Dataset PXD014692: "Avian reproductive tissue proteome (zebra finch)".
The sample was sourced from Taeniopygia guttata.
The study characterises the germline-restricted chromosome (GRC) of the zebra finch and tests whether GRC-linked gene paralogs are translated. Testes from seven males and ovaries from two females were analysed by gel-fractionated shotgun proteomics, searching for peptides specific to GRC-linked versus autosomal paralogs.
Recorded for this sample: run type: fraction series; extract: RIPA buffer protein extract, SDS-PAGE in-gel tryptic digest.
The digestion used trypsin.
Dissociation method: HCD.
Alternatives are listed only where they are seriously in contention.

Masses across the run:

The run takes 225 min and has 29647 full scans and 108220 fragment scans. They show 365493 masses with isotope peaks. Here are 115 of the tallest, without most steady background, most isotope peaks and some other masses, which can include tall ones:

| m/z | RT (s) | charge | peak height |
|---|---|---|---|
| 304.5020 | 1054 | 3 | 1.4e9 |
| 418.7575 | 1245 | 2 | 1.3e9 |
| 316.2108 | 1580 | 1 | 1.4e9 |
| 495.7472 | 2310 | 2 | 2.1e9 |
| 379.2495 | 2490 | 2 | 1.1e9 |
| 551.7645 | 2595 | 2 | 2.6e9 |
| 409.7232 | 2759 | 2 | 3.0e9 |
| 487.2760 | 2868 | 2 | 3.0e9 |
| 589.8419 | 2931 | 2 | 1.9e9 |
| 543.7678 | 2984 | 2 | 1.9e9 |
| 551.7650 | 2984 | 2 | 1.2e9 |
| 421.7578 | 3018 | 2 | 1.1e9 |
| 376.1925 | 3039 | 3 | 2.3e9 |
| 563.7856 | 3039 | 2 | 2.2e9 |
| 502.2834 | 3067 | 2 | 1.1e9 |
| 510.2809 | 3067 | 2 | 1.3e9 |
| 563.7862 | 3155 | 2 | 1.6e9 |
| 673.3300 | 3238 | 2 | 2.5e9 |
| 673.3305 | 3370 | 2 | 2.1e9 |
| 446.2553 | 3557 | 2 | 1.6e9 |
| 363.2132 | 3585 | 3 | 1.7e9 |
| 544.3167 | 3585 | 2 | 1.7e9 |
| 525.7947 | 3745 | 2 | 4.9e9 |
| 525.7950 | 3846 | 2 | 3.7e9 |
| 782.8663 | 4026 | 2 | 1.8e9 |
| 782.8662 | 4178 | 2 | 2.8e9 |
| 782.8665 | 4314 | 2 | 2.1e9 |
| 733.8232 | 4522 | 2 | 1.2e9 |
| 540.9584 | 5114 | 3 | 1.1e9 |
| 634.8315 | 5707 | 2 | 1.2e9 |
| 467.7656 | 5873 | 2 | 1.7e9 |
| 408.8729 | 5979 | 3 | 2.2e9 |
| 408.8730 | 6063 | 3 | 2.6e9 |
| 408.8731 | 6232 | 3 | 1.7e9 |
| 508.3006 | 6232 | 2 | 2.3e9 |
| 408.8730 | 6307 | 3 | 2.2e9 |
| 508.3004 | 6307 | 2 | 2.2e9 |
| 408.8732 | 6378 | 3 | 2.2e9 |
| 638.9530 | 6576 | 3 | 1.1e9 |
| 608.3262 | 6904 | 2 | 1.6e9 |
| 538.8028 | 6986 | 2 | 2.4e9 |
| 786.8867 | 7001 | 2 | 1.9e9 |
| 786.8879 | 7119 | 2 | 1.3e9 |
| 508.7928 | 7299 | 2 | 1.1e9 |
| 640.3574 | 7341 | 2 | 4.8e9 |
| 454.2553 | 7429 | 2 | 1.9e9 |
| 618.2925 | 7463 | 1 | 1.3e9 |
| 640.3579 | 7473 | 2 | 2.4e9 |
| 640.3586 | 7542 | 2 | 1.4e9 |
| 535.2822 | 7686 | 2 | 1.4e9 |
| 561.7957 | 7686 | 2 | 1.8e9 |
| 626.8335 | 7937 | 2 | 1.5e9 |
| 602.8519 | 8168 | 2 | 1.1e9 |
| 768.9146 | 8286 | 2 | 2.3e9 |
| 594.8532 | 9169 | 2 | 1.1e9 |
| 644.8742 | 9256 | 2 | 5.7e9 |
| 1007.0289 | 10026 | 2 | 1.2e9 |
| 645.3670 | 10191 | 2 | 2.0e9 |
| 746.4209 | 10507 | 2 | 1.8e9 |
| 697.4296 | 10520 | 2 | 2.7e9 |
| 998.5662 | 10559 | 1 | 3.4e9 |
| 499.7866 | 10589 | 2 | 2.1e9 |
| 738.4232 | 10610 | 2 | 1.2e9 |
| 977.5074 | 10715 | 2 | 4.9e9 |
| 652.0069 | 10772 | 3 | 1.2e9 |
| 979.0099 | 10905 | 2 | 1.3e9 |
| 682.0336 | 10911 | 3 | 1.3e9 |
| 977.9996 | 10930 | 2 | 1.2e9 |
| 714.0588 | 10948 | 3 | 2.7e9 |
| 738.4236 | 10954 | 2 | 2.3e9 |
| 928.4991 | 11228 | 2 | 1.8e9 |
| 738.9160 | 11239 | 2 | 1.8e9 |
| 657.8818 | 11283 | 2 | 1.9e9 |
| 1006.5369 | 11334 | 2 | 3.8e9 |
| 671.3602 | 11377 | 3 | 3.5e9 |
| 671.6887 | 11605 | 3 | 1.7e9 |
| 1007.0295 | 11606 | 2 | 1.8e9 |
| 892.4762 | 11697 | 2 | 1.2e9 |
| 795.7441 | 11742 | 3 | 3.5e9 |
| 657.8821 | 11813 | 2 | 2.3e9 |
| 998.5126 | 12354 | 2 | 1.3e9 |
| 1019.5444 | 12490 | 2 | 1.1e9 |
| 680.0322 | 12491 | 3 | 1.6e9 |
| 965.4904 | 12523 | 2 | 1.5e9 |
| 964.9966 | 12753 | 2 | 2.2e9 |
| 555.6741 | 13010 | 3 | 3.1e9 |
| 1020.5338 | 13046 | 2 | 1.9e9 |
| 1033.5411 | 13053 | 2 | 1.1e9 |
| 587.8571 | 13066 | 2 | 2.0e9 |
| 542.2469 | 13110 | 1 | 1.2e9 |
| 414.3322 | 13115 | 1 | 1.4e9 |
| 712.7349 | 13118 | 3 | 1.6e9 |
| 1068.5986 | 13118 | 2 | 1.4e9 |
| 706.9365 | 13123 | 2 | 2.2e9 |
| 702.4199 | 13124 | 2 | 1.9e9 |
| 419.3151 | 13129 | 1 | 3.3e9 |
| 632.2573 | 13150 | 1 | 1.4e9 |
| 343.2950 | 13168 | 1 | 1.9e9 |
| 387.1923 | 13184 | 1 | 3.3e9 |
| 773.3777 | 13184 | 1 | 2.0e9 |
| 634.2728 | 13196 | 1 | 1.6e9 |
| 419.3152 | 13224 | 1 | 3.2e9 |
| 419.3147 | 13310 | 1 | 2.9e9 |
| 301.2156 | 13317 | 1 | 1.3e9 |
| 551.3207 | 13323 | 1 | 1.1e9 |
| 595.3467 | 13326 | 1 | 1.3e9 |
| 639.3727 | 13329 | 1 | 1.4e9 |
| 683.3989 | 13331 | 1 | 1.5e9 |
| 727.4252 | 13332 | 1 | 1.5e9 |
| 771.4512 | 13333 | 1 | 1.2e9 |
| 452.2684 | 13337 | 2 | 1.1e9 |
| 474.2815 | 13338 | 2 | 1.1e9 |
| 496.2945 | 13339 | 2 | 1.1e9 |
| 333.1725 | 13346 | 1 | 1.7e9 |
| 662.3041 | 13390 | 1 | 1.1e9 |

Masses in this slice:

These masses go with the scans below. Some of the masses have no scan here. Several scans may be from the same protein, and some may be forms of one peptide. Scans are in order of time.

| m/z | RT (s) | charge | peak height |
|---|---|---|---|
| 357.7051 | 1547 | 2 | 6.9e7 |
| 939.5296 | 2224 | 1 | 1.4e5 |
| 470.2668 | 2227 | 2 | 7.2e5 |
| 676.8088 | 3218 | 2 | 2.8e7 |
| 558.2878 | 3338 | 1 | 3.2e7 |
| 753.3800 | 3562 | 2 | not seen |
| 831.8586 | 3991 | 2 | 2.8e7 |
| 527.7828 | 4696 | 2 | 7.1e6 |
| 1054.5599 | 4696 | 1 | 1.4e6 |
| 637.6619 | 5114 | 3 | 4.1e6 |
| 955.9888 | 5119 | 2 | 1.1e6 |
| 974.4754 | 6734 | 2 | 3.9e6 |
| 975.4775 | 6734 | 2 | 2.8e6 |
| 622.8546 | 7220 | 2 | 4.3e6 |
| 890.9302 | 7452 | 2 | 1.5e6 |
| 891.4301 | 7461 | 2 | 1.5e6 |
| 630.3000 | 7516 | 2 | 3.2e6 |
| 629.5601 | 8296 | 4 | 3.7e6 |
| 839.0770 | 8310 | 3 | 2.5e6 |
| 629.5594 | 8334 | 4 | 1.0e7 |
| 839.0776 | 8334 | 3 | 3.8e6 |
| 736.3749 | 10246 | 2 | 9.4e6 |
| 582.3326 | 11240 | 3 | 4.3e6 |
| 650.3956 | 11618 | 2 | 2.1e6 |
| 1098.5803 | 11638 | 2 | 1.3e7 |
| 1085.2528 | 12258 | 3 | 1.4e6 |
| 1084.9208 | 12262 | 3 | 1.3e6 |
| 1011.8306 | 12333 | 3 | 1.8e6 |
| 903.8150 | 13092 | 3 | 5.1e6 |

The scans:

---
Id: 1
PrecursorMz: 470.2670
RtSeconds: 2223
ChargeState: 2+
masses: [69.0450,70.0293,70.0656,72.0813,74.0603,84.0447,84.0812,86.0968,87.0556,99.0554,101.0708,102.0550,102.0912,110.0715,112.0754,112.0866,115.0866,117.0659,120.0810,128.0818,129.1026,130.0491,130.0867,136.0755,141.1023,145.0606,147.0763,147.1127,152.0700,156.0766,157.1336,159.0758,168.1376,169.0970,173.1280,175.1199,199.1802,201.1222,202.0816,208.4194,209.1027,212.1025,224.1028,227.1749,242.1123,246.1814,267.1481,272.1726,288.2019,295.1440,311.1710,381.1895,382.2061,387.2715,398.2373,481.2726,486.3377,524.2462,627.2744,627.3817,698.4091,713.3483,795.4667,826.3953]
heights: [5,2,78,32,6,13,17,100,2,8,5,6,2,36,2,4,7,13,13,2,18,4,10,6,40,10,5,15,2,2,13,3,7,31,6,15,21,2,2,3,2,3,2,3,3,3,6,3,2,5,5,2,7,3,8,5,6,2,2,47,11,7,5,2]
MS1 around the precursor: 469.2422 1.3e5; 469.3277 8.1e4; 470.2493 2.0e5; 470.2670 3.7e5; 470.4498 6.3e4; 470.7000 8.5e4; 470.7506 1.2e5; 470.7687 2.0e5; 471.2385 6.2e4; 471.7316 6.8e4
Ions assigned: 70.0656 = imm P | 627.3817 = y(6) | 72.0813 = imm V | 129.1026 = y(1)-H2O | 84.0812 = imm K-NH3 | 147.1127 = y(1) | 117.0659 = a(2) | 698.4091 = y(7) | 145.0606 = b(2) | 130.0867 = y(1)-NH3 | 398.2373 = y(8)++ | 382.2061 = int(APNV) | 311.1710 = int(PNV) | 795.4667 = y(8) | 481.2726 = int(PNVAV) | 295.1440 = b(4)-H2O | 246.1814 = y(2) | 242.1123 = b(3) | 224.1028 = b(3)-H2O | 87.0556 = imm N | 524.2462 = b(6)
First choice: GSPAPNVAVK
Reliability: 99%

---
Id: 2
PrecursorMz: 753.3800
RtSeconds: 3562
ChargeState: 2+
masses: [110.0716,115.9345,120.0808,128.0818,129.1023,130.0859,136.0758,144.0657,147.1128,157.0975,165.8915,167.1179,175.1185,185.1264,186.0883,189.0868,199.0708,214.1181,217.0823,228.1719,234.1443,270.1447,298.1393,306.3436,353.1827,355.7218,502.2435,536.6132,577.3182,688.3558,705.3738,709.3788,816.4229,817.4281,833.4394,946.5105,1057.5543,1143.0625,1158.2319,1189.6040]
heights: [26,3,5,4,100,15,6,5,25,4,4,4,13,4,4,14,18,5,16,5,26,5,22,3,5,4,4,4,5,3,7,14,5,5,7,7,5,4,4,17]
Ions assigned: 129.1023 = y(1)-H2O | 234.1443 = y(2) | 147.1128 = y(1) | 298.1393 = b(3)-H2O | 199.0708 = b(2)-H2O | 1189.6040 = y(10) | 217.0823 = b(2) | 130.0859 = y(1)-NH3 | 189.0868 = a(2) | 833.4394 = y(7) | 705.3738 = y(6) | 946.5105 = y(8) | 1057.5543 = y(9)-NH3 | 577.3182 = y(5) | 688.3558 = y(6)-NH3
First choice: DTVDQLQQTEISK at M+1
Reliability: 99%

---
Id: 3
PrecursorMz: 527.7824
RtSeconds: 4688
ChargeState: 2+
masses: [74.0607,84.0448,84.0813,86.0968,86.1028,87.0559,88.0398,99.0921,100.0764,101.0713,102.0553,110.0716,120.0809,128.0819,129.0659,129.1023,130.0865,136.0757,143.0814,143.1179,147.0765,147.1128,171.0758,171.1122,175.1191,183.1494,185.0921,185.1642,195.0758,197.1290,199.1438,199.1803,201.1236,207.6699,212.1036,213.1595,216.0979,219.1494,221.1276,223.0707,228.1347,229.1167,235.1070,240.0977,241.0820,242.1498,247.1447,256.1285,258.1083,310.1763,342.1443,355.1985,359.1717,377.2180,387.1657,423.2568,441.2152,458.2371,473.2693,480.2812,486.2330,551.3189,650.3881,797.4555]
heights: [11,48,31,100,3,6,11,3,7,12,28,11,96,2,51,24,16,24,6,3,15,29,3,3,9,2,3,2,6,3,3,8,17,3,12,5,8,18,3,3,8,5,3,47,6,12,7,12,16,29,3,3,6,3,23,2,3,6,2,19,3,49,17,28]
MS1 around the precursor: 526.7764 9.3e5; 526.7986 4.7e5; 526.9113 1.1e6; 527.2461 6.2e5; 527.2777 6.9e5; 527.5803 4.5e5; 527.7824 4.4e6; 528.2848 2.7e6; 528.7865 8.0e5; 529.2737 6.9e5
Ions assigned: 86.0968 = imm L/I | 120.0809 = imm F | 129.0659 = int(AG) | 551.3189 = y(5) | 84.0448 = imm E-H2O | 240.0977 = b(2)-H2O | 84.0813 = imm K-NH3 | 147.1128 = y(1) | 310.1763 = y(2) | 797.4555 = y(7) | 102.0553 = a(1) | 129.1023 = y(1)-H2O | 136.0757 = imm Y | 387.1657 = b(3)-H2O | 480.2812 = y(4) | 219.1494 = int(FV-CO) | 650.3881 = y(6) | 258.1083 = b(2) | 130.0865 = y(1)-NH3 | 242.1498 = int(AGL) | 101.0713 = imm Q | 228.1347 = int(VAG) | 247.1447 = int(FV) | 241.0820 = b(2)-NH3 | 143.1179 = int(VA-CO) | 171.1122 = int(VA) | 486.2330 = b(4)-H2O | 423.2568 = y(3)
First choice: EQFVAGLYK
Reliability: 99%

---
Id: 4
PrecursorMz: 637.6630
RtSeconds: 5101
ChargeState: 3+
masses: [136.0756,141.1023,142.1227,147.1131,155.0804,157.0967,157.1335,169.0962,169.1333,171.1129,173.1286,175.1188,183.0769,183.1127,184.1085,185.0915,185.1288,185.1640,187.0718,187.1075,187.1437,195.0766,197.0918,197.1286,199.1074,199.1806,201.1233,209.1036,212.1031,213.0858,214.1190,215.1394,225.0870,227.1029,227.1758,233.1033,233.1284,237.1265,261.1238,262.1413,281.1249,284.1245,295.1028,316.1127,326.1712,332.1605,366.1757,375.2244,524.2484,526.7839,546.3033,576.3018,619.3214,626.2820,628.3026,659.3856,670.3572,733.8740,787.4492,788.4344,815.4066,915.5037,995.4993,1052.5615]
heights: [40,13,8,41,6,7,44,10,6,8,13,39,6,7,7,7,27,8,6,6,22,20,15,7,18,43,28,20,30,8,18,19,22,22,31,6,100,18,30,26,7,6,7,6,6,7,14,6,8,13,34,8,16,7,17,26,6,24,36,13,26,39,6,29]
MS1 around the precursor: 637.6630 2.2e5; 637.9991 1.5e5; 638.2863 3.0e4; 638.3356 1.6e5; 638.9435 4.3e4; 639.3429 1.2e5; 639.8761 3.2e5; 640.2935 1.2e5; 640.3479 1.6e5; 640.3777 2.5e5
Ions assigned: 157.1335 = a(2) | 136.0756 = imm Y | 915.5037 = y(8) | 175.1188 = y(1) | 787.4492 = y(7) | 546.3033 = y(5) | 1052.5615 = y(9) | 185.1288 = b(2) | 659.3856 = y(6) | 815.4066 = y(14)++ | 733.8740 = y(13)++ | 366.1757 = int(Q[Deamidated]VH) | 526.7839 = y(9)++ | 332.1605 = int(APY) | 316.1127 = int(ADQ[Deamidated])
First choice: LAPYADQ[Deamidated]VHQQIGSNIR
Reliability: 95%

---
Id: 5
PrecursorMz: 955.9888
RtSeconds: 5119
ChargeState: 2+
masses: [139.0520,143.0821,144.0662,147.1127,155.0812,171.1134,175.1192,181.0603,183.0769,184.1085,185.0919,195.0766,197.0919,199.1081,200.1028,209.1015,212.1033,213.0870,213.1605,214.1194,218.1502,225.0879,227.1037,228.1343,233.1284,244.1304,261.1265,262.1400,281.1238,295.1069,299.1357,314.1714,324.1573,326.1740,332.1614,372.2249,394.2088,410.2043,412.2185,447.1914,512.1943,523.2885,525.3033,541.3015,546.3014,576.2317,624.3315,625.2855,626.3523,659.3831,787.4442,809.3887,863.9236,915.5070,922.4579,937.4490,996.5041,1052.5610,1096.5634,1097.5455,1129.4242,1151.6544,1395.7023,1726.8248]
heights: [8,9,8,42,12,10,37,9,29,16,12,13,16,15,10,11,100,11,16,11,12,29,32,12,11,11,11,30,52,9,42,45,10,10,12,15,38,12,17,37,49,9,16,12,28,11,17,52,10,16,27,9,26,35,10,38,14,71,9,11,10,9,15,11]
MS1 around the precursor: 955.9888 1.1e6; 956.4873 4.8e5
Same neutral mass as scan 4, at another charge and at about the same time. The peaks in common include scan 4's y(1), y(5), y(6), y(7), y(8) and y(9).
Ions assigned: 1052.5610 = y(9) | 175.1192 = y(1) | 915.5070 = y(8) | 546.3014 = y(5) | 787.4442 = y(7) | 863.9236 = y(15)++ | 659.3831 = y(6) | 1395.7023 = y(12)
First choice: LAPYADQ[Deamidated]VHQQIGSNIR
Reliability: 95%

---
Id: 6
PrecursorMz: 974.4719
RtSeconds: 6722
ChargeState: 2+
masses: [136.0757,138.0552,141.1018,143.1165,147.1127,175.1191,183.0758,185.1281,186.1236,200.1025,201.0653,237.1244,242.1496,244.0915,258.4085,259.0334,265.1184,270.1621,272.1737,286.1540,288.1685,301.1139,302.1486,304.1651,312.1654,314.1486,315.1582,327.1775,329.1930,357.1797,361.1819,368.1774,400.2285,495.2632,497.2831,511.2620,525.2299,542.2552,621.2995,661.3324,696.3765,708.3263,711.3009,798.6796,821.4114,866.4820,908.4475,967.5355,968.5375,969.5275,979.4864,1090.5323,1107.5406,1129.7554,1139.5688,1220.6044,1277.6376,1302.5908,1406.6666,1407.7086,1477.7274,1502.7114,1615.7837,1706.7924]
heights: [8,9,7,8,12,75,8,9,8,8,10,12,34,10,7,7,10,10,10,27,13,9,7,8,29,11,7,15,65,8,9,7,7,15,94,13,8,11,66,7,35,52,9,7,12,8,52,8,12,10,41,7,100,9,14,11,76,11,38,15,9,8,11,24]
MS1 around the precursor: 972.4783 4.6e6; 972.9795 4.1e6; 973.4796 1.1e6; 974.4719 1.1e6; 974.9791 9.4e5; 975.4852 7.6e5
Ions assigned: 1107.5406 = y(10) | 1277.6376 = y(12) | 175.1191 = y(1) | 621.2995 = y(5) | 708.3263 = y(6) | 908.4475 = y(8) | 979.4864 = y(9) | 1406.6666 = y(13) | 242.1496 = b(2) | 1706.7924 = y(16) | 821.4114 = y(7) | 542.2552 = b(5) | 1220.6044 = y(11) | 244.0915 = int(QD) | 361.1819 = y(3) | 301.1139 = int(DNA) | 711.3009 = b(7)-NH3 | 1477.7274 = y(14) | 136.0757 = imm Y | 525.2299 = b(5)-NH3 | 200.1025 = int(QA) | 357.1797 = b(3) | 1090.5323 = y(10)-NH3
First choice: LQDNAEGIQASLSPYADR
Reliability: 99%

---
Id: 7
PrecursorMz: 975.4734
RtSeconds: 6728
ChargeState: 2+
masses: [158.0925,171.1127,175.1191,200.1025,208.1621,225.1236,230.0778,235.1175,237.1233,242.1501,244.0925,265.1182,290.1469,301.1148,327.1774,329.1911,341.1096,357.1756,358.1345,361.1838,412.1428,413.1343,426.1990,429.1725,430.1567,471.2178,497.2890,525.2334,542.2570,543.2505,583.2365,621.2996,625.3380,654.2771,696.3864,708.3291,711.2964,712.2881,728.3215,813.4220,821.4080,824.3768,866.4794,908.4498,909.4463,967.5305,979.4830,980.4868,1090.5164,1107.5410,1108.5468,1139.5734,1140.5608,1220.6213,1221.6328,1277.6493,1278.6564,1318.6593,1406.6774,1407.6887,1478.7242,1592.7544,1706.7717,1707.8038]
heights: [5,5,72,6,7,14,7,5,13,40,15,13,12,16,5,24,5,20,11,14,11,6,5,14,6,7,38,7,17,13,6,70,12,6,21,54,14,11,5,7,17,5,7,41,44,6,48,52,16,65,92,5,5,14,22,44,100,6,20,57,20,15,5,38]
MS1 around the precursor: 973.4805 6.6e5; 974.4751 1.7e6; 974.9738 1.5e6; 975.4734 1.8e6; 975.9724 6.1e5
Ions assigned: 1278.6564 = y(12) isotope | 1108.5468 = y(10) isotope | 175.1191 = y(1) | 621.2996 = y(5) | 1107.5410 = y(10) | 1407.6887 = b(14)-NH3 | 708.3291 = y(6) | 980.4868 = y(9) isotope | 979.4830 = y(9) | 1277.6493 = y(12) | 909.4463 = y(8) isotope | 908.4498 = y(8) | 242.1501 = b(2) | 1221.6328 = y(11) isotope | 357.1756 = b(3) | 1406.6774 = y(13) | 821.4080 = y(7) | 542.2570 = b(5) | 301.1148 = int(DNA) | 1090.5164 = y(10)-NH3 | 244.0925 = int(QD) | 711.2964 = b(7)-NH3 | 225.1236 = b(2)-NH3 | 361.1838 = y(3) | 1220.6213 = y(11) | 429.1725 = int(QDNA) | 290.1469 = y(2) | 358.1345 = int(QDN) | 525.2334 = b(5)-NH3 | 230.0778 = int(DN) | 471.2178 = b(4) | 430.1567 = int(DNAE) | 654.2771 = b(6)-NH3 | 200.1025 = int(QA) | 1706.7717 = y(16) | 171.1127 = int(GI) | 158.0925 = y(1)-NH3 | 728.3215 = b(7) | 824.3768 = b(8)-NH3
First choice: LQDNAEGIQASLSPYADR at M+2
Reliability: 75%
Alternatives: LQDN[Deamidated]AEGIQASLSPYADR at M+1 (20%)
Deamidation and a 13C precursor both add about 1 Da.

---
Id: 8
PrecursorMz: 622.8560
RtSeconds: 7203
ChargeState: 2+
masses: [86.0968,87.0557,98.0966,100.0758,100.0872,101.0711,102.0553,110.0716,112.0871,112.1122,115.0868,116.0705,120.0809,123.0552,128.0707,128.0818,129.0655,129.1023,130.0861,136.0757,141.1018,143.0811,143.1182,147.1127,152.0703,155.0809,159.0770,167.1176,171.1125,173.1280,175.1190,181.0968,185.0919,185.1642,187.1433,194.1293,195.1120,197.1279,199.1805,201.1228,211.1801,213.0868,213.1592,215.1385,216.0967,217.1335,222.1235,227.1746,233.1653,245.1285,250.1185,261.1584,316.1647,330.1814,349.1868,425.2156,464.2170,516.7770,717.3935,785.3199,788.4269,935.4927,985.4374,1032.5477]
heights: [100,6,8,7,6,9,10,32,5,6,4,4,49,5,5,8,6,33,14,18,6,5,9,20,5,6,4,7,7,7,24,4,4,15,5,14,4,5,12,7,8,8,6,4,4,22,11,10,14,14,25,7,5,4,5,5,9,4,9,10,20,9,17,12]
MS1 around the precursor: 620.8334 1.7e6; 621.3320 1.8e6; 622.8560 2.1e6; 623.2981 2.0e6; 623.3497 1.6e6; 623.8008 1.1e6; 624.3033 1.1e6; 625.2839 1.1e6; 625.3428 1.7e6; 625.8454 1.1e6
Ions assigned: 86.0968 = imm L/I | 120.0809 = imm F | 175.1190 = y(1) | 788.4269 = y(7) | 185.1642 = a(2) | 1032.5477 = y(9) | 102.0553 = imm E | 101.0711 = imm Q | 717.3935 = y(6) | 935.4927 = y(8) | 213.1592 = b(2) | 316.1647 = int(PFA) | 112.0871 = imm R-NH3 | 516.7770 = y(9)++
First choice: LVPFATELQAR
Reliability: 99%

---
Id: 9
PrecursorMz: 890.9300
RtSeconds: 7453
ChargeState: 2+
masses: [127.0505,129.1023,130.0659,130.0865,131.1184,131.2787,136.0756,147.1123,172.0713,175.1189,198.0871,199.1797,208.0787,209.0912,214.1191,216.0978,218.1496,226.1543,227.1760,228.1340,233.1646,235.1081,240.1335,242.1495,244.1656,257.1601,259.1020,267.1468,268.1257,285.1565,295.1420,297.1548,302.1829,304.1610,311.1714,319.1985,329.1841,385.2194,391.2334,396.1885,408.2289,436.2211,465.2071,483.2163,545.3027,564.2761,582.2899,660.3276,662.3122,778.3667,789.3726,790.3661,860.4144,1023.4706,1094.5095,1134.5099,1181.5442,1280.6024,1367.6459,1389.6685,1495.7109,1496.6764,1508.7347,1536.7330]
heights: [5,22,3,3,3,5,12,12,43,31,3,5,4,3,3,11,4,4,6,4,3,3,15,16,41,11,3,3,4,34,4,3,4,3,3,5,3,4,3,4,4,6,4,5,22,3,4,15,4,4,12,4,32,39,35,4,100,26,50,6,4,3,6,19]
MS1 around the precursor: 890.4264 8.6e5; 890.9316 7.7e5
Ions assigned: 1181.5442 = y(10) | 1367.6459 = y(12) | 172.0713 = b(2) | 1023.4706 = y(8) | 1094.5095 = y(9) | 285.1565 = b(3) | 860.4144 = y(7) | 175.1189 = y(1) | 1280.6024 = y(11) | 545.3027 = y(4) | 242.1495 = int(LQ) | 660.3276 = y(5) | 136.0756 = imm Y | 789.3726 = y(6) | 257.1601 = a(3) | 216.0978 = int(QS) | 483.2163 = b(5)-NH3 | 1495.7109 = y(13) | 268.1257 = b(3)-NH3 | 582.2899 = b(6)-NH3 | 228.1340 = int(NL) | 396.1885 = b(4)-NH3 | 311.1714 = int(LQS-H2O) | 198.0871 = int(QS-H2O) | 304.1610 = y(2) | 329.1841 = int(LQS) | 267.1468 = b(3)-H2O | 235.1081 = int(AY)
First choice: GNLQSVSAYAEDLQER at M+1
Reliability: 95%

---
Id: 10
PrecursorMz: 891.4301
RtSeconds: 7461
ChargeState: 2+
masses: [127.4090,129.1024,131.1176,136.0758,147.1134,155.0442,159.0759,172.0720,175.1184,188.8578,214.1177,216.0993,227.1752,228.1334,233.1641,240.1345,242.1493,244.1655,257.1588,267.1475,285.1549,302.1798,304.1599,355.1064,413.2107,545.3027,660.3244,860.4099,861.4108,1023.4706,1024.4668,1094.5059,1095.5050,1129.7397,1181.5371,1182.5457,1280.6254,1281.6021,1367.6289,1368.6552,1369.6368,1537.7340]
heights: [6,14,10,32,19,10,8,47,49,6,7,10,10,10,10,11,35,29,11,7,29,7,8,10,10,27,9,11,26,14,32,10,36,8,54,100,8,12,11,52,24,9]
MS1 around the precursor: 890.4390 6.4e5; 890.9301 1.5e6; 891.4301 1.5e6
Ions assigned: 1182.5457 = y(10) isotope | 1181.5371 = y(10) | 175.1184 = y(1) | 172.0720 = b(2) | 1095.5050 = y(9) isotope | 242.1493 = int(LQ) | 136.0758 = imm Y | 1024.4668 = y(8) isotope | 285.1549 = b(3) | 545.3027 = y(4) | 861.4108 = y(7) isotope | 1023.4706 = y(8) | 860.4099 = y(7) | 1367.6289 = y(12) | 257.1588 = a(3) | 216.0993 = int(QS) | 1094.5059 = y(9) | 155.0442 = b(2)-NH3 | 228.1334 = int(NL) | 413.2107 = b(4) | 660.3244 = y(5) | 159.0759 = int(SA) | 304.1599 = y(2) | 267.1475 = b(3)-H2O
First choice: GNLQSVSAYAEDLQER at M+2
Reliability: 99%

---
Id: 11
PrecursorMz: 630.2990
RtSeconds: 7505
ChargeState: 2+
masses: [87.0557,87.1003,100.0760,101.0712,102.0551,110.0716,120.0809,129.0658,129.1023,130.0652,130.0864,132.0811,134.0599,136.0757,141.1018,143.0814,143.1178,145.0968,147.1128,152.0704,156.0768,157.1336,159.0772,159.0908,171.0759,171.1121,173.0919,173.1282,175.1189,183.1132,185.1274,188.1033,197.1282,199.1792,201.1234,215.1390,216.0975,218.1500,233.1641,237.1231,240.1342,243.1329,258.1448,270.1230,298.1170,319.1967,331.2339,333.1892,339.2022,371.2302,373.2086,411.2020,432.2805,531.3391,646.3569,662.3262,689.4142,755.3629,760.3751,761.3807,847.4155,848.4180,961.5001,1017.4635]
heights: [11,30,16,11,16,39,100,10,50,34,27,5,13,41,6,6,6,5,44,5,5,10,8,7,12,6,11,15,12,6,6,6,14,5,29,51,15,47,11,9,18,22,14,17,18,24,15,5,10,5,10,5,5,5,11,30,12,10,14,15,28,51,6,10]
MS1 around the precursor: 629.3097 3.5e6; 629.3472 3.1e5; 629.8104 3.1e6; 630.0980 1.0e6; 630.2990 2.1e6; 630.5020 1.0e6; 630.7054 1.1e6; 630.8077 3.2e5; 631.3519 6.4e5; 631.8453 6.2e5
Ions assigned: 120.0809 = imm F | 215.1390 = a(2) | 129.1023 = y(1)-H2O | 147.1128 = y(1) | 136.0757 = imm Y | 130.0864 = y(1)-NH3 | 243.1329 = b(2) | 102.0551 = imm E | 1017.4635 = y(8) | 755.3629 = y(6) | 159.0908 = imm W | 333.1892 = y(2)
First choice: LEFDTASYWK
Reliability: 90%

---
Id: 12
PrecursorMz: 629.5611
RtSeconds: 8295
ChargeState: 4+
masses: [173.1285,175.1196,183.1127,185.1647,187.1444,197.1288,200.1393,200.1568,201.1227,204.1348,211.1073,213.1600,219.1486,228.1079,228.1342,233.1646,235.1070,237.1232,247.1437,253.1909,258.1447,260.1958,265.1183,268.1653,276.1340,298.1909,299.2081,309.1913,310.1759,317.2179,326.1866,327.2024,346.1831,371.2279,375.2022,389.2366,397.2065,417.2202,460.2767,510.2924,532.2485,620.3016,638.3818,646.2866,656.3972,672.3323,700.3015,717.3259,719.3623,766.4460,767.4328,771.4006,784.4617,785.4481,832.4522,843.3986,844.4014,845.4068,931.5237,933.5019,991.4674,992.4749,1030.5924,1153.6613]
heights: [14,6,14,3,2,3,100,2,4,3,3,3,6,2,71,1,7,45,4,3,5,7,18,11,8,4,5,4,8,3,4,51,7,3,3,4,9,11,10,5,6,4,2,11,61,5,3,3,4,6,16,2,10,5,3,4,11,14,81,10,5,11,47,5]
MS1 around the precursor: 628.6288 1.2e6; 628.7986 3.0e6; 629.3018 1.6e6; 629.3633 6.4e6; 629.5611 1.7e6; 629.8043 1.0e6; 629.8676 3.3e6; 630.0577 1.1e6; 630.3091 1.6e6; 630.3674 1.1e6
Ions assigned: 173.1285 = a(2) | 183.1127 = b(2)-H2O | 646.2866 = y(6) | 417.2202 = y(4) | 346.1831 = y(3) | 175.1196 = y(1) | 532.2485 = y(5) | 258.1447 = b(3) | 201.1227 = b(2) | 717.3259 = y(7) | 700.3015 = y(7)-NH3 | 371.2279 = b(4)
First choice: SLGLNPFYHHADVVFTANDAGNR
Reliability: 90%

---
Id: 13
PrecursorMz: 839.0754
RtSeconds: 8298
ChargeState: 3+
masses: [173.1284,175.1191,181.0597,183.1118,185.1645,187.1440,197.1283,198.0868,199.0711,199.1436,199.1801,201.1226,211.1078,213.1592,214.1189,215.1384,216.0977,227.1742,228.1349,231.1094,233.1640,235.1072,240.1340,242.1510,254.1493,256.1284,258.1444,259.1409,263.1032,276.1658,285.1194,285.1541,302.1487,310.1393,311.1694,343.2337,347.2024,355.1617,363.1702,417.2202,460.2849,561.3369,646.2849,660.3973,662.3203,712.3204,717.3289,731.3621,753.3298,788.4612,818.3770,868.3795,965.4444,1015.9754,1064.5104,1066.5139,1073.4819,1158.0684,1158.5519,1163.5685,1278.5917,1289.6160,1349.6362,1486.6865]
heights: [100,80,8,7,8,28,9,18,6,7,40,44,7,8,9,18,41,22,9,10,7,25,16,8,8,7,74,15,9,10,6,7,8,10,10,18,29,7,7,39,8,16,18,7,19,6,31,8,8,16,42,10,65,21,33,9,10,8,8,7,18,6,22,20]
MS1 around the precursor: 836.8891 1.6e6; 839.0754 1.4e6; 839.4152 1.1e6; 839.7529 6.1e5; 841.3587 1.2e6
The same neutral mass as scan 12, in a different charge state and at about the same time. Recurring here: that scan's b(2), b(3), y(1), y(4), y(6) and y(7).
Ions assigned: 173.1284 = a(2) | 175.1191 = y(1) | 258.1444 = b(3) | 965.4444 = y(9) | 201.1226 = b(2) | 818.3770 = y(8) | 417.2202 = y(4) | 1064.5104 = y(10) | 717.3289 = y(7) | 1349.6362 = y(13) | 1015.9754 = y(18)++ | 1486.6865 = y(14) | 646.2849 = y(6) | 1278.5917 = y(12) | 240.1340 = b(3)-H2O | 228.1349 = int(LN) | 1158.0684 = y(21)++ | 183.1118 = b(2)-H2O | 1163.5685 = y(11) | 199.1436 = int(VV) | 285.1541 = int(GLN)
First choice: SLGLNPFYHHADVVFTANDAGNR
Reliability: 99%

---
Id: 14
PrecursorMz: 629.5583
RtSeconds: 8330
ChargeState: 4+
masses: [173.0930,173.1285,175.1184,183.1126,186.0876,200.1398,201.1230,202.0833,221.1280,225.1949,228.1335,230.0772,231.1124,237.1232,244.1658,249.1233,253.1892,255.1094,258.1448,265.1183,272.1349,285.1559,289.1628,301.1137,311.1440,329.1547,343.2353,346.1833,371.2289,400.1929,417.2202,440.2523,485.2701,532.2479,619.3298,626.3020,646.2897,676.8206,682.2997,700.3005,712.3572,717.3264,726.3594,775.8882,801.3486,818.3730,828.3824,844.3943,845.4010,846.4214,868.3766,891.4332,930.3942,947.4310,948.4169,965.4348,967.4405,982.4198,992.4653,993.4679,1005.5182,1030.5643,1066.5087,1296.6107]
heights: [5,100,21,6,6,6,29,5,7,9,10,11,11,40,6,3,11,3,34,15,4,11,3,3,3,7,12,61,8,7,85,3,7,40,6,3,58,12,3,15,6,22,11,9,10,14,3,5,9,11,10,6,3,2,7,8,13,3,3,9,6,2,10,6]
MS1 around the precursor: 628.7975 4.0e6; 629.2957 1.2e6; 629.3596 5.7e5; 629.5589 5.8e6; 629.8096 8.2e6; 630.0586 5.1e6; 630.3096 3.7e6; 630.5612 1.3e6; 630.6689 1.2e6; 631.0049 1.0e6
The same neutral mass as scan 13, in a different charge state. The peaks in common include that scan's b(2), b(3), y(1), y(4), y(6), y(7), y(8) and y(9).
Ions assigned: 173.1285 = a(2) | 417.2202 = y(4) | 346.1833 = y(3) | 646.2897 = y(6) | 532.2479 = y(5) | 258.1448 = b(3) | 201.1230 = b(2) | 717.3264 = y(7) | 175.1184 = y(1) | 700.3005 = y(7)-NH3 | 818.3730 = y(8) | 967.4405 = y(17)++ | 343.2353 = a(4) | 676.8206 = b(12)++ | 726.3594 = b(13)++ | 285.1559 = int(GLN) | 231.1124 = int(FT-H2O) | 230.0772 = int(ND) | 801.3486 = y(8)-NH3 | 228.1335 = int(LN) | 775.8882 = b(14)++ | 965.4348 = y(9) | 371.2289 = b(4) | 485.2701 = b(5) | 400.1929 = y(4)-NH3 | 948.4169 = y(9)-NH3 | 329.1547 = y(3)-NH3 | 221.1280 = int(FT-CO) | 712.3572 = b(7)-NH3 | 186.0876 = int(AN) | 200.1398 = int(LN-CO) | 891.4332 = b(16)-NH3++ | 183.1126 = b(2)-H2O | 202.0833 = int(ND-CO) | 173.0930 = int(TA) | 272.1349 = y(2)-NH3 | 301.1137 = int(AND) | 249.1233 = int(FT) | 289.1628 = y(2) | 947.4310 = y(9)-H2O
First choice: SLGLNPFYHHADVVFTANDAGNR
Reliability: 99%

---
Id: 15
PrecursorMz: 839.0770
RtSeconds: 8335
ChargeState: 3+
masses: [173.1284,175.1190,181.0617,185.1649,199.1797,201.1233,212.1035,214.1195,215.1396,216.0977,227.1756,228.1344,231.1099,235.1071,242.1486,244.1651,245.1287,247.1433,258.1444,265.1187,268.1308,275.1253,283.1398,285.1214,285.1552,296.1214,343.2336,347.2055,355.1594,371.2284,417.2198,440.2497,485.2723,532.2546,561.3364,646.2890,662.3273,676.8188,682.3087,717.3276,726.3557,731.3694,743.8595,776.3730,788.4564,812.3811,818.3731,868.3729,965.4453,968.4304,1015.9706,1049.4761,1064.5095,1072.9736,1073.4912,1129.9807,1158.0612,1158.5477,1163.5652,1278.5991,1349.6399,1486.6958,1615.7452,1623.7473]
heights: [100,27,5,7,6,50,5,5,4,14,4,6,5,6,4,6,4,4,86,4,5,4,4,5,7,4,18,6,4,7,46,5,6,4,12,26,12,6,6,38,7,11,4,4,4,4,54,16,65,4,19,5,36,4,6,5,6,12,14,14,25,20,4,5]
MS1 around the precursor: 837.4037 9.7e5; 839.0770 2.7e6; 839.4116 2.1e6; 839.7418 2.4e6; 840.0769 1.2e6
Same precursor as scan 13. Shared peaks include scan 13's y(9), y(10), y(11), y(12), y(13), y(14), y(18)++ and y(21)++.
Ions assigned: 173.1284 = a(2) | 258.1444 = b(3) | 965.4453 = y(9) | 818.3731 = y(8) | 201.1233 = b(2) | 417.2198 = y(4) | 717.3276 = y(7) | 1064.5095 = y(10) | 175.1190 = y(1) | 646.2890 = y(6) | 1349.6399 = y(13) | 1486.6958 = y(14) | 1015.9706 = y(18)++ | 343.2336 = a(4) | 1163.5652 = y(11) | 1278.5991 = y(12) | 726.3557 = b(13)++ | 285.1552 = int(GLN) | 371.2284 = b(4) | 228.1344 = int(LN) | 676.8188 = b(12)++ | 485.2723 = b(5) | 682.3087 = int(PFYHH) | 1158.0612 = y(21)++ | 1623.7473 = y(15) | 212.1035 = int(NP) | 743.8595 = y(14)++ | 247.1433 = int(VF) | 532.2546 = y(5) | 245.1287 = int(PF) | 812.3811 = y(15)++ | 275.1253 = int(HH)
First choice: SLGLNPFYHHADVVFTANDAGNR
Reliability: 99%

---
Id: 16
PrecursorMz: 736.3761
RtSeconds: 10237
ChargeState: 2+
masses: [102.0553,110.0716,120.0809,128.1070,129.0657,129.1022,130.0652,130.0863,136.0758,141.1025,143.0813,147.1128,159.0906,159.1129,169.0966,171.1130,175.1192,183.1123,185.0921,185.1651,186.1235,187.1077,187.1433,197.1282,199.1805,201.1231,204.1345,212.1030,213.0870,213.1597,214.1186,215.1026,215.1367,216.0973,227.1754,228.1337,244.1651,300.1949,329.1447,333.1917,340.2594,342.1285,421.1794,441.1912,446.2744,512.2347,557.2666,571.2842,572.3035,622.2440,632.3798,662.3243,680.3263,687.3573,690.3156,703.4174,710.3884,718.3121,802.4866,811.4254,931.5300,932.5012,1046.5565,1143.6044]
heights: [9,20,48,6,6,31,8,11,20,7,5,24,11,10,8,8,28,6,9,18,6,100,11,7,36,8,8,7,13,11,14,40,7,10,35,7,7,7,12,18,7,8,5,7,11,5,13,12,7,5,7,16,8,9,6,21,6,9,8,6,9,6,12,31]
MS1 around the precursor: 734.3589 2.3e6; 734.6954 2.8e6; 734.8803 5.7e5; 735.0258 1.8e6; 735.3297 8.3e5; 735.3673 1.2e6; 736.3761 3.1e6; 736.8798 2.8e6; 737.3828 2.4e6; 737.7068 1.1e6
Ions assigned: 187.1077 = a(2) | 215.1026 = b(2) | 1143.6044 = y(10) | 129.1022 = y(1)-H2O | 147.1128 = y(1) | 703.4174 = y(6) | 333.1917 = y(2) | 1046.5565 = y(9) | 329.1447 = b(3) | 130.0863 = y(1)-NH3 | 446.2744 = y(3) | 159.0906 = imm W | 931.5300 = y(8) | 102.0553 = imm E | 802.4866 = y(7) | 342.1285 = int(PDE) | 632.3798 = y(5) | 572.3035 = y(10)++ | 512.2347 = int(PDEVA)
First choice: DVNPDEVASVIWK
Reliability: 99%

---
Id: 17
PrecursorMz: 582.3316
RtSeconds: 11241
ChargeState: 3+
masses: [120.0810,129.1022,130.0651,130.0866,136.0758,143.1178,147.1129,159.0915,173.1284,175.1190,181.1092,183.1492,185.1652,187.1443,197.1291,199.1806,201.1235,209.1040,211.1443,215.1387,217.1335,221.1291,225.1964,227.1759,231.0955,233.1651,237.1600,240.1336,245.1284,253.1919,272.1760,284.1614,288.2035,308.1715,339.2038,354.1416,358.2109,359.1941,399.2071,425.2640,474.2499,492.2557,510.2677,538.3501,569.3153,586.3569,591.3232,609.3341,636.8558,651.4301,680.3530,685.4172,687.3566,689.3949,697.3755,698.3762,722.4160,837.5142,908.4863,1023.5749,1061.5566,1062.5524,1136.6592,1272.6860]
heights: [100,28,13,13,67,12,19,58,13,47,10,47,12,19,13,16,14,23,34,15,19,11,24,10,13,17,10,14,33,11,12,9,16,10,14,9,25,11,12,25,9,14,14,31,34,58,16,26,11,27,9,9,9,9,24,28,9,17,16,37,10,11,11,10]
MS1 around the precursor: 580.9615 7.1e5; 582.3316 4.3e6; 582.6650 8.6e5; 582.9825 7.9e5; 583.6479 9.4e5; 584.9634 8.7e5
Ions assigned: 159.0915 = imm W | 175.1190 = y(1) | 1023.5749 = y(8) | 538.3501 = y(4) | 651.4301 = y(5) | 609.3341 = b(6) | 425.2640 = y(3) | 209.1040 = b(2) | 837.5142 = y(6) | 288.2035 = y(2) | 908.4863 = b(9) | 591.3232 = b(6)-H2O | 492.2557 = b(5)-H2O | 510.2677 = b(5) | 1136.6592 = y(9) | 181.1092 = a(2) | 308.1715 = b(3) | 722.4160 = b(7)
First choice: HAVTTVIGEWLLHLR
Reliability: 99%
Apparently also in the isolation window: LPFIPLSYIQGLSHR (3+, m/z 581.00): 211.1443 = b(2) | 358.2109 = b(3) | 399.2071 = y(3) | 569.3153 = y(5) | 697.3755 = y(6)

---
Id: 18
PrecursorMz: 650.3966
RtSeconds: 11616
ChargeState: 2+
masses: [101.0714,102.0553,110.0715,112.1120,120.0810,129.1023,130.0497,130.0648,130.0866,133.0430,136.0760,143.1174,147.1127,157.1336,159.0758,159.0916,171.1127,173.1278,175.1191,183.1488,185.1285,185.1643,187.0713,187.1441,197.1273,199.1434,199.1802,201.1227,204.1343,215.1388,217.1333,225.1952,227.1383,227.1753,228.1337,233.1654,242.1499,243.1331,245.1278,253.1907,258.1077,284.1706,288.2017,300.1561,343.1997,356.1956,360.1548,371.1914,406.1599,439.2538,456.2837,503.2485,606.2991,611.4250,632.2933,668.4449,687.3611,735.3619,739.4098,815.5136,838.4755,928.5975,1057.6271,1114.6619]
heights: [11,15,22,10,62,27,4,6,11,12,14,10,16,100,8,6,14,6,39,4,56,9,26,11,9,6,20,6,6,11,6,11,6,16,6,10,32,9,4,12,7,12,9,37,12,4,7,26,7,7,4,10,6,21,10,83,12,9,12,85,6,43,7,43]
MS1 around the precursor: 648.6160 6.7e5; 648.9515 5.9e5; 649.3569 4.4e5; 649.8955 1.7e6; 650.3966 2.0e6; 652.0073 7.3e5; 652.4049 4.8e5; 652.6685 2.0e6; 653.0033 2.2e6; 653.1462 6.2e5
Ions assigned: 157.1336 = a(2) | 815.5136 = y(7) | 668.4449 = y(6) | 120.0810 = imm F | 185.1285 = b(2) | 1114.6619 = y(10) | 928.5975 = y(8) | 175.1191 = y(1) | 300.1561 = int(LGE) | 242.1499 = b(3) | 187.0713 = int(GE) | 371.1914 = b(4) | 611.4250 = y(5) | 199.1802 = int(LL-CO) | 227.1753 = int(LL) | 102.0553 = imm E | 171.1127 = int(LG) | 343.1997 = a(4) | 215.1388 = int(EL-CO) | 143.1174 = int(LG-CO) | 243.1331 = int(EL) | 288.2017 = y(2) | 159.0758 = int(GE-CO)
First choice: ALGELFGPLLLR at M+1
Reliability: 99%

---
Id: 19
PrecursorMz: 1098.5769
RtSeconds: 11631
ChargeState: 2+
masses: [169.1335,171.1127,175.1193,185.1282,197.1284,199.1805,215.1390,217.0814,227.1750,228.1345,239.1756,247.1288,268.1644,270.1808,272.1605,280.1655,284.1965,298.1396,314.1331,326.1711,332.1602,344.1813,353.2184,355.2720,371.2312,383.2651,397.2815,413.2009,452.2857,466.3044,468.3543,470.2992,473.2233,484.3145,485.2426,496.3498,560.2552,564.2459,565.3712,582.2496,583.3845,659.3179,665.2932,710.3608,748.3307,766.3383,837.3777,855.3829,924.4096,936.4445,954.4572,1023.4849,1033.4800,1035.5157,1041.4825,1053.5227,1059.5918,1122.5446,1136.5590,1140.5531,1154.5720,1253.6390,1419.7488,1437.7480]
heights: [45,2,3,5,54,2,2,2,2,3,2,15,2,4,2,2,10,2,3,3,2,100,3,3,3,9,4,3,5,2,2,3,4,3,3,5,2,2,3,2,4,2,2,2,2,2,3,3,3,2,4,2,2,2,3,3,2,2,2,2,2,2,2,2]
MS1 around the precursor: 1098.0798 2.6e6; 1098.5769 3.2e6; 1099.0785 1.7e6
Ions assigned: 344.1813 = y(3) | 197.1284 = int(PV) | 169.1335 = int(PV-CO) | 247.1288 = y(2) | 284.1965 = b(3) | 383.2651 = b(4) | 185.1282 = b(2) | 496.3498 = b(5) | 270.1808 = int(AVV) | 583.3845 = b(6) | 473.2233 = y(4) | 565.3712 = b(6)-H2O | 314.1331 = int(SEP) | 355.2720 = a(4) | 326.1711 = y(3)-H2O | 413.2009 = int(VSEP) | 371.2312 = int(TAVV) | 659.3179 = y(6) | 1419.7488 = b(14)-H2O | 1059.5918 = b(10)-H2O | 1437.7480 = b(14) | 171.1127 = int(AV) | 560.2552 = y(5) | 468.3543 = a(5) | 217.0814 = int(SE) | 332.1602 = int(SPF) | 272.1605 = int(TAV)
First choice: IAVVLSPFSYSTTAVVSEPVE at M+1
Reliability: 99%

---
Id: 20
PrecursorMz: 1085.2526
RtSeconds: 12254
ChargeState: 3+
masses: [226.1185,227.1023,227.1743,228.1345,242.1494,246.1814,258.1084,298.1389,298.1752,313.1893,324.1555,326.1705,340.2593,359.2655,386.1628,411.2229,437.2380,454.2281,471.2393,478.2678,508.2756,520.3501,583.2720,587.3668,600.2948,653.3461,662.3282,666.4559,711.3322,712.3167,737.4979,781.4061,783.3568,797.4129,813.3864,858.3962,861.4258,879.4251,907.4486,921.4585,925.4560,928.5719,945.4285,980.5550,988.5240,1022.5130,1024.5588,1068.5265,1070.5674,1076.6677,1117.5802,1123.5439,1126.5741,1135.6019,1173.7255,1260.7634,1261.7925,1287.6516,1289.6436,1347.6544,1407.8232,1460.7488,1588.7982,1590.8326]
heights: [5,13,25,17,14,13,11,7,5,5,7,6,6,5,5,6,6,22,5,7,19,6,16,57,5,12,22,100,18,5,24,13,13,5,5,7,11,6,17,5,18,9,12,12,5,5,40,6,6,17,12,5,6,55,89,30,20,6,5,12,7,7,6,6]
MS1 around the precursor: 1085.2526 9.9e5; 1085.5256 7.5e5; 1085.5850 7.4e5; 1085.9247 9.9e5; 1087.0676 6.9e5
Ions assigned: 666.4559 = y(6) | 1173.7255 = y(11) | 587.3668 = y(11)++ | 1135.6019 = b(11) | 1260.7634 = y(12) | 227.1743 = int(LL) | 737.4979 = y(7) | 454.2281 = int(PDLQ) | 508.2756 = int(PPEIA) | 711.3322 = int(PDLQEQ) | 925.4560 = b(9) | 907.4486 = b(9)-H2O | 1076.6677 = y(10) | 583.2720 = int(PDLQE) | 242.1494 = int(LQ) | 246.1814 = y(2) | 227.1023 = int(PE) | 781.4061 = b(7) | 1347.6544 = b(13) | 653.3461 = b(6) | 1117.5802 = b(11)-H2O | 258.1084 = int(EQ) | 1460.7488 = b(14) | 324.1555 = int(PPE) | 1407.8232 = y(13) | 298.1389 = int(PEA) | 1588.7982 = b(15) | 411.2229 = b(4) | 437.2380 = int(PPEI) | 520.3501 = int(PPLLV) | 326.1705 = int(LPD) | 359.2655 = y(3) | 298.1752 = int(SPL) | 1022.5130 = b(10)
First choice: LPEALEQGSPLPDLQEQFSPPEIAPPLLVK at M+1
Reliability: 95%

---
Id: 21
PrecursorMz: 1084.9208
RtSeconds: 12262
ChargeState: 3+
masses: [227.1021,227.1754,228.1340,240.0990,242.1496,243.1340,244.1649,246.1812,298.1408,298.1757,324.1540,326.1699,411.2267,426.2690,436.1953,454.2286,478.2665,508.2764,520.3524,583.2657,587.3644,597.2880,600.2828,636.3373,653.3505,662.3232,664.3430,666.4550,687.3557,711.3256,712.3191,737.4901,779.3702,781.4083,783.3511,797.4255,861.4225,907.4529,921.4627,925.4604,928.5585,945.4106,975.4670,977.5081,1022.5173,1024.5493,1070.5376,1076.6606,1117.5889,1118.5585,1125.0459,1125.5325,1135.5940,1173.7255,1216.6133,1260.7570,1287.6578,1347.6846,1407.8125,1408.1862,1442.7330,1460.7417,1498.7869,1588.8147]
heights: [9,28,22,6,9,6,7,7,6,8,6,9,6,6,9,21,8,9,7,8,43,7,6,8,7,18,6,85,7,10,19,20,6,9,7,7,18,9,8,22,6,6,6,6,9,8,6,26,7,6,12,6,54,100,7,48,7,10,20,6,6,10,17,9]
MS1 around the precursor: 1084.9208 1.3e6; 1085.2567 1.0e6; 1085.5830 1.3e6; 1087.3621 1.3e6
Ions assigned: 1173.7255 = y(11) | 666.4550 = y(6) | 1135.5940 = b(11) | 1260.7570 = y(12) | 587.3644 = y(11)++ | 227.1754 = int(LL) | 1076.6606 = y(10) | 925.4604 = b(9) | 454.2286 = int(PDLQ) | 737.4901 = y(7) | 1407.8125 = y(13) | 1347.6846 = b(13) | 711.3256 = int(PDLQEQ) | 227.1021 = int(PE) | 781.4083 = b(7) | 907.4529 = b(9)-H2O | 242.1496 = int(LQ) | 326.1699 = int(LPD) | 508.2764 = int(PPEIA) | 1588.8147 = b(15) | 1022.5173 = b(10) | 298.1757 = int(SPL) | 520.3524 = int(PPLLV) | 246.1812 = y(2) | 653.3505 = b(6) | 1117.5889 = b(11)-H2O | 324.1540 = int(PPE) | 411.2267 = b(4) | 298.1408 = int(PEA) | 1118.5585 = b(11)-NH3 | 1442.7330 = b(14)-H2O | 243.1340 = int(LE)
First choice: LPEALEQGSPLPDLQEQFSPPEIAPPLLVK
Reliability: 99%

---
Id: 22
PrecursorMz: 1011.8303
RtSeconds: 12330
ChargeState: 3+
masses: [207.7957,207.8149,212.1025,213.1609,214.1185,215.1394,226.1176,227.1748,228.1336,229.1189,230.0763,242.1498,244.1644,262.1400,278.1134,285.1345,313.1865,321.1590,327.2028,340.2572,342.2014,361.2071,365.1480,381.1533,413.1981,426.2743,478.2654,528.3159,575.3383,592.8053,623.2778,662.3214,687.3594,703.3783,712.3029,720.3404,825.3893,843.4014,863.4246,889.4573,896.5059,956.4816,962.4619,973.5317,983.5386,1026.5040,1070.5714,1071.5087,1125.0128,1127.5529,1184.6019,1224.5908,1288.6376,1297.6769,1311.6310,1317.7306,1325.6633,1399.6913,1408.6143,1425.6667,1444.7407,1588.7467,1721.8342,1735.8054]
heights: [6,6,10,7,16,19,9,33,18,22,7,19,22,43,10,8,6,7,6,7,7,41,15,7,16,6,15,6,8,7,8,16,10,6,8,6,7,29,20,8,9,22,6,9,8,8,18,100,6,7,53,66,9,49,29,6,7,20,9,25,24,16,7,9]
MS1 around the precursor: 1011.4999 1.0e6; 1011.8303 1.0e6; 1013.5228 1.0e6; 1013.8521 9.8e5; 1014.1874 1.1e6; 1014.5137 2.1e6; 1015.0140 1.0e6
Ions assigned: 1071.5087 = b(9) | 1224.5908 = y(10) | 1184.6019 = b(10) | 1297.6769 = b(11) | 262.1400 = y(2) | 361.2071 = y(3) | 227.1748 = int(LL) | 1311.6310 = y(11) | 843.4014 = b(7) | 1425.6667 = y(12) | 1444.7407 = b(12) | 229.1189 = int(LD) | 956.4816 = b(8) | 863.4246 = y(7) | 215.1394 = int(TL) | 413.1981 = b(7)-H2O++ | 1588.7467 = y(13) | 365.1480 = int(YNS) | 278.1134 = int(YN) | 1408.6143 = y(12)-NH3 | 1735.8054 = y(14) | 575.3383 = y(5) | 712.3029 = b(6)-H2O | 1026.5040 = y(8) | 285.1345 = b(2) | 1721.8342 = b(14) | 592.8053 = b(10)++ | 1127.5529 = y(9) | 342.2014 = int(LLD) | 213.1609 = int(IV) | 825.3893 = b(7)-H2O
First choice: HFTNETLLDILFYNSPTYC[Carbamidomethyl]QTIVDK at M+1
Reliability: 99%

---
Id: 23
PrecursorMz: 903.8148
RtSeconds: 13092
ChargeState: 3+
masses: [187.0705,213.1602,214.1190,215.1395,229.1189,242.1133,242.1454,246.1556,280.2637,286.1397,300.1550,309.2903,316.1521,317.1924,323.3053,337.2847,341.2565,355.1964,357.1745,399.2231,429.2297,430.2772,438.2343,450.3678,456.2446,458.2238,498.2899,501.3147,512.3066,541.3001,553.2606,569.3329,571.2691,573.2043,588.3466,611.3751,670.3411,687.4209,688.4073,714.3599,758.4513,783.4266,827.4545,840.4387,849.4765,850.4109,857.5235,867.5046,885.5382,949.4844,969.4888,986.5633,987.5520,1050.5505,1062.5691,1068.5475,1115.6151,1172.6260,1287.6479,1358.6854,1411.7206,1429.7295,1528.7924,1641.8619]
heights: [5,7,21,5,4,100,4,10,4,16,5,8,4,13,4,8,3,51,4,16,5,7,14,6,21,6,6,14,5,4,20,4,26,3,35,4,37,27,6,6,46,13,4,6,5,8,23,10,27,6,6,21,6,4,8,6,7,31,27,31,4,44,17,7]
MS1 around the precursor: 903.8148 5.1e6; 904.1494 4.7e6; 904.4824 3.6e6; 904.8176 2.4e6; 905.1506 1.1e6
Ions assigned: 242.1133 = b(3) | 355.1964 = b(4) | 758.4513 = y(8) | 1429.7295 = y(15) | 670.3411 = b(7) | 588.3466 = y(6) | 1358.6854 = y(14) | 1172.6260 = y(12) | 1287.6479 = y(13) | 687.4209 = y(7) | 571.2691 = b(6) | 857.5235 = y(9) | 214.1190 = a(3) | 456.2446 = b(5) | 986.5633 = y(10) | 553.2606 = b(6)-H2O | 1528.7924 = y(16) | 399.2231 = int(VLGE) | 286.1397 = int(GEV) | 438.2343 = b(5)-H2O | 501.3147 = y(5) | 783.4266 = b(8) | 317.1924 = y(3) | 246.1556 = y(2) | 213.1602 = int(VL) | 1115.6151 = y(11) | 1641.8619 = y(17) | 430.2772 = y(4) | 840.4387 = b(9) | 1068.5475 = b(11) | 969.4888 = b(10) | 187.0705 = int(GE) | 215.1395 = int(LT) | 300.1550 = int(LGE) | 357.1745 = int(VAAD) | 229.1189 = int(EV) | 1411.7206 = y(15)-H2O | 1050.5505 = b(11)-H2O | 316.1521 = int(TDV)
First choice: [Acetyl]-AGALTDVLGEVLVAADGEEVAVSALAAR
Reliability: 99%

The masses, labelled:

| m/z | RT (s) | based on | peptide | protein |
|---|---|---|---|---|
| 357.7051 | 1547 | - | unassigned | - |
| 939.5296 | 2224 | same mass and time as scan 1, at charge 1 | GSPAPNVAVK | TTR |
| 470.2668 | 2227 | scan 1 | GSPAPNVAVK | TTR |
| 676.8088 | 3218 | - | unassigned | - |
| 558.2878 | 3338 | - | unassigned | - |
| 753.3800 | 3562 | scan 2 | DTVDQLQQTEISK at M+1 | APOA4 |
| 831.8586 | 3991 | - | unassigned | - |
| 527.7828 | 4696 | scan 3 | EQFVAGLYK | TTR |
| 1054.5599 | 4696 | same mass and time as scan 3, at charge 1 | EQFVAGLYK | TTR |
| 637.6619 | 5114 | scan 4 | LAPYADQ[Deamidated]VHQQIGSNIR | APOA4 |
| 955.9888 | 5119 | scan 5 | LAPYADQ[Deamidated]VHQQIGSNIR | APOA4 |
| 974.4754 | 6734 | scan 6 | LQDNAEGIQASLSPYADR | APOA4 |
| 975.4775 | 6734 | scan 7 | LQDNAEGIQASLSPYADR at M+2 (uncertain) | APOA4 |
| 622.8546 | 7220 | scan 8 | LVPFATELQAR | APOA4 |
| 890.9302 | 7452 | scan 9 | GNLQSVSAYAEDLQER at M+1 | APOA4 |
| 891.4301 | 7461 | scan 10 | GNLQSVSAYAEDLQER at M+2 | APOA4 |
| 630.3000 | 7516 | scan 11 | LEFDTASYWK | TTR |
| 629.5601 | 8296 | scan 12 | SLGLNPFYHHADVVFTANDAGNR | TTR |
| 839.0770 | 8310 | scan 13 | SLGLNPFYHHADVVFTANDAGNR | TTR |
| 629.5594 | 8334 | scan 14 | SLGLNPFYHHADVVFTANDAGNR | TTR |
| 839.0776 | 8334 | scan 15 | SLGLNPFYHHADVVFTANDAGNR | TTR |
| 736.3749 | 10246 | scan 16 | DVNPDEVASVIWK | APOA4 |
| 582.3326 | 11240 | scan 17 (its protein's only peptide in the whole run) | HAVTTVIGEWLLHLR | DNAAF5 (rests on one peptide) |
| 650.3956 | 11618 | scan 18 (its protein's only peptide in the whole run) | ALGELFGPLLLR at M+1 | PIK3R2 (rests on one peptide) |
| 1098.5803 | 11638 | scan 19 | IAVVLSPFSYSTTAVVSEPVE at M+1 | TTR |
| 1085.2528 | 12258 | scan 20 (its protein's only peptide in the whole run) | LPEALEQGSPLPDLQEQFSPPEIAPPLLVK at M+1 | PIK3R2 (rests on one peptide) |
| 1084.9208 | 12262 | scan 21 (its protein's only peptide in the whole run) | LPEALEQGSPLPDLQEQFSPPEIAPPLLVK | PIK3R2 (rests on one peptide) |
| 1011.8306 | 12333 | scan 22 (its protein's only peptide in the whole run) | HFTNETLLDILFYNSPTYC[Carbamidomethyl]QTIVDK at M+1 | SEC23-interacting protein (H0ZLR8) (rests on one peptide) |
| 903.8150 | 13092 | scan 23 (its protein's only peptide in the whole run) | [Acetyl]-AGALTDVLGEVLVAADGEEVAVSALAAR | NXN (rests on one peptide) |

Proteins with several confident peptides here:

- Scans 1, 3, 11, 12, 13, 14, 15 and 19: 5 peptides of Transthyretin (TTR, H0ZKE0). These scans cover residues 16-25, 56-97 and 101-121 of its 121 residues.
- Scans 2, 4, 5, 6, 7, 8, 9, 10 and 16: 6 peptides of Apolipoprotein A-IV (APOA4, A0A674GTH7). These scans cover residues 21-33, 44-56, 64-90, 113-129 and 168-185 of its 367 residues.
- Scans 18, 20 and 21: 2 peptides of Phosphatidylinositol 3-kinase regulatory subunit beta (PIK3R2, A0A674GCF9). These scans cover residues 107-136 and 261-272 of its 727 residues.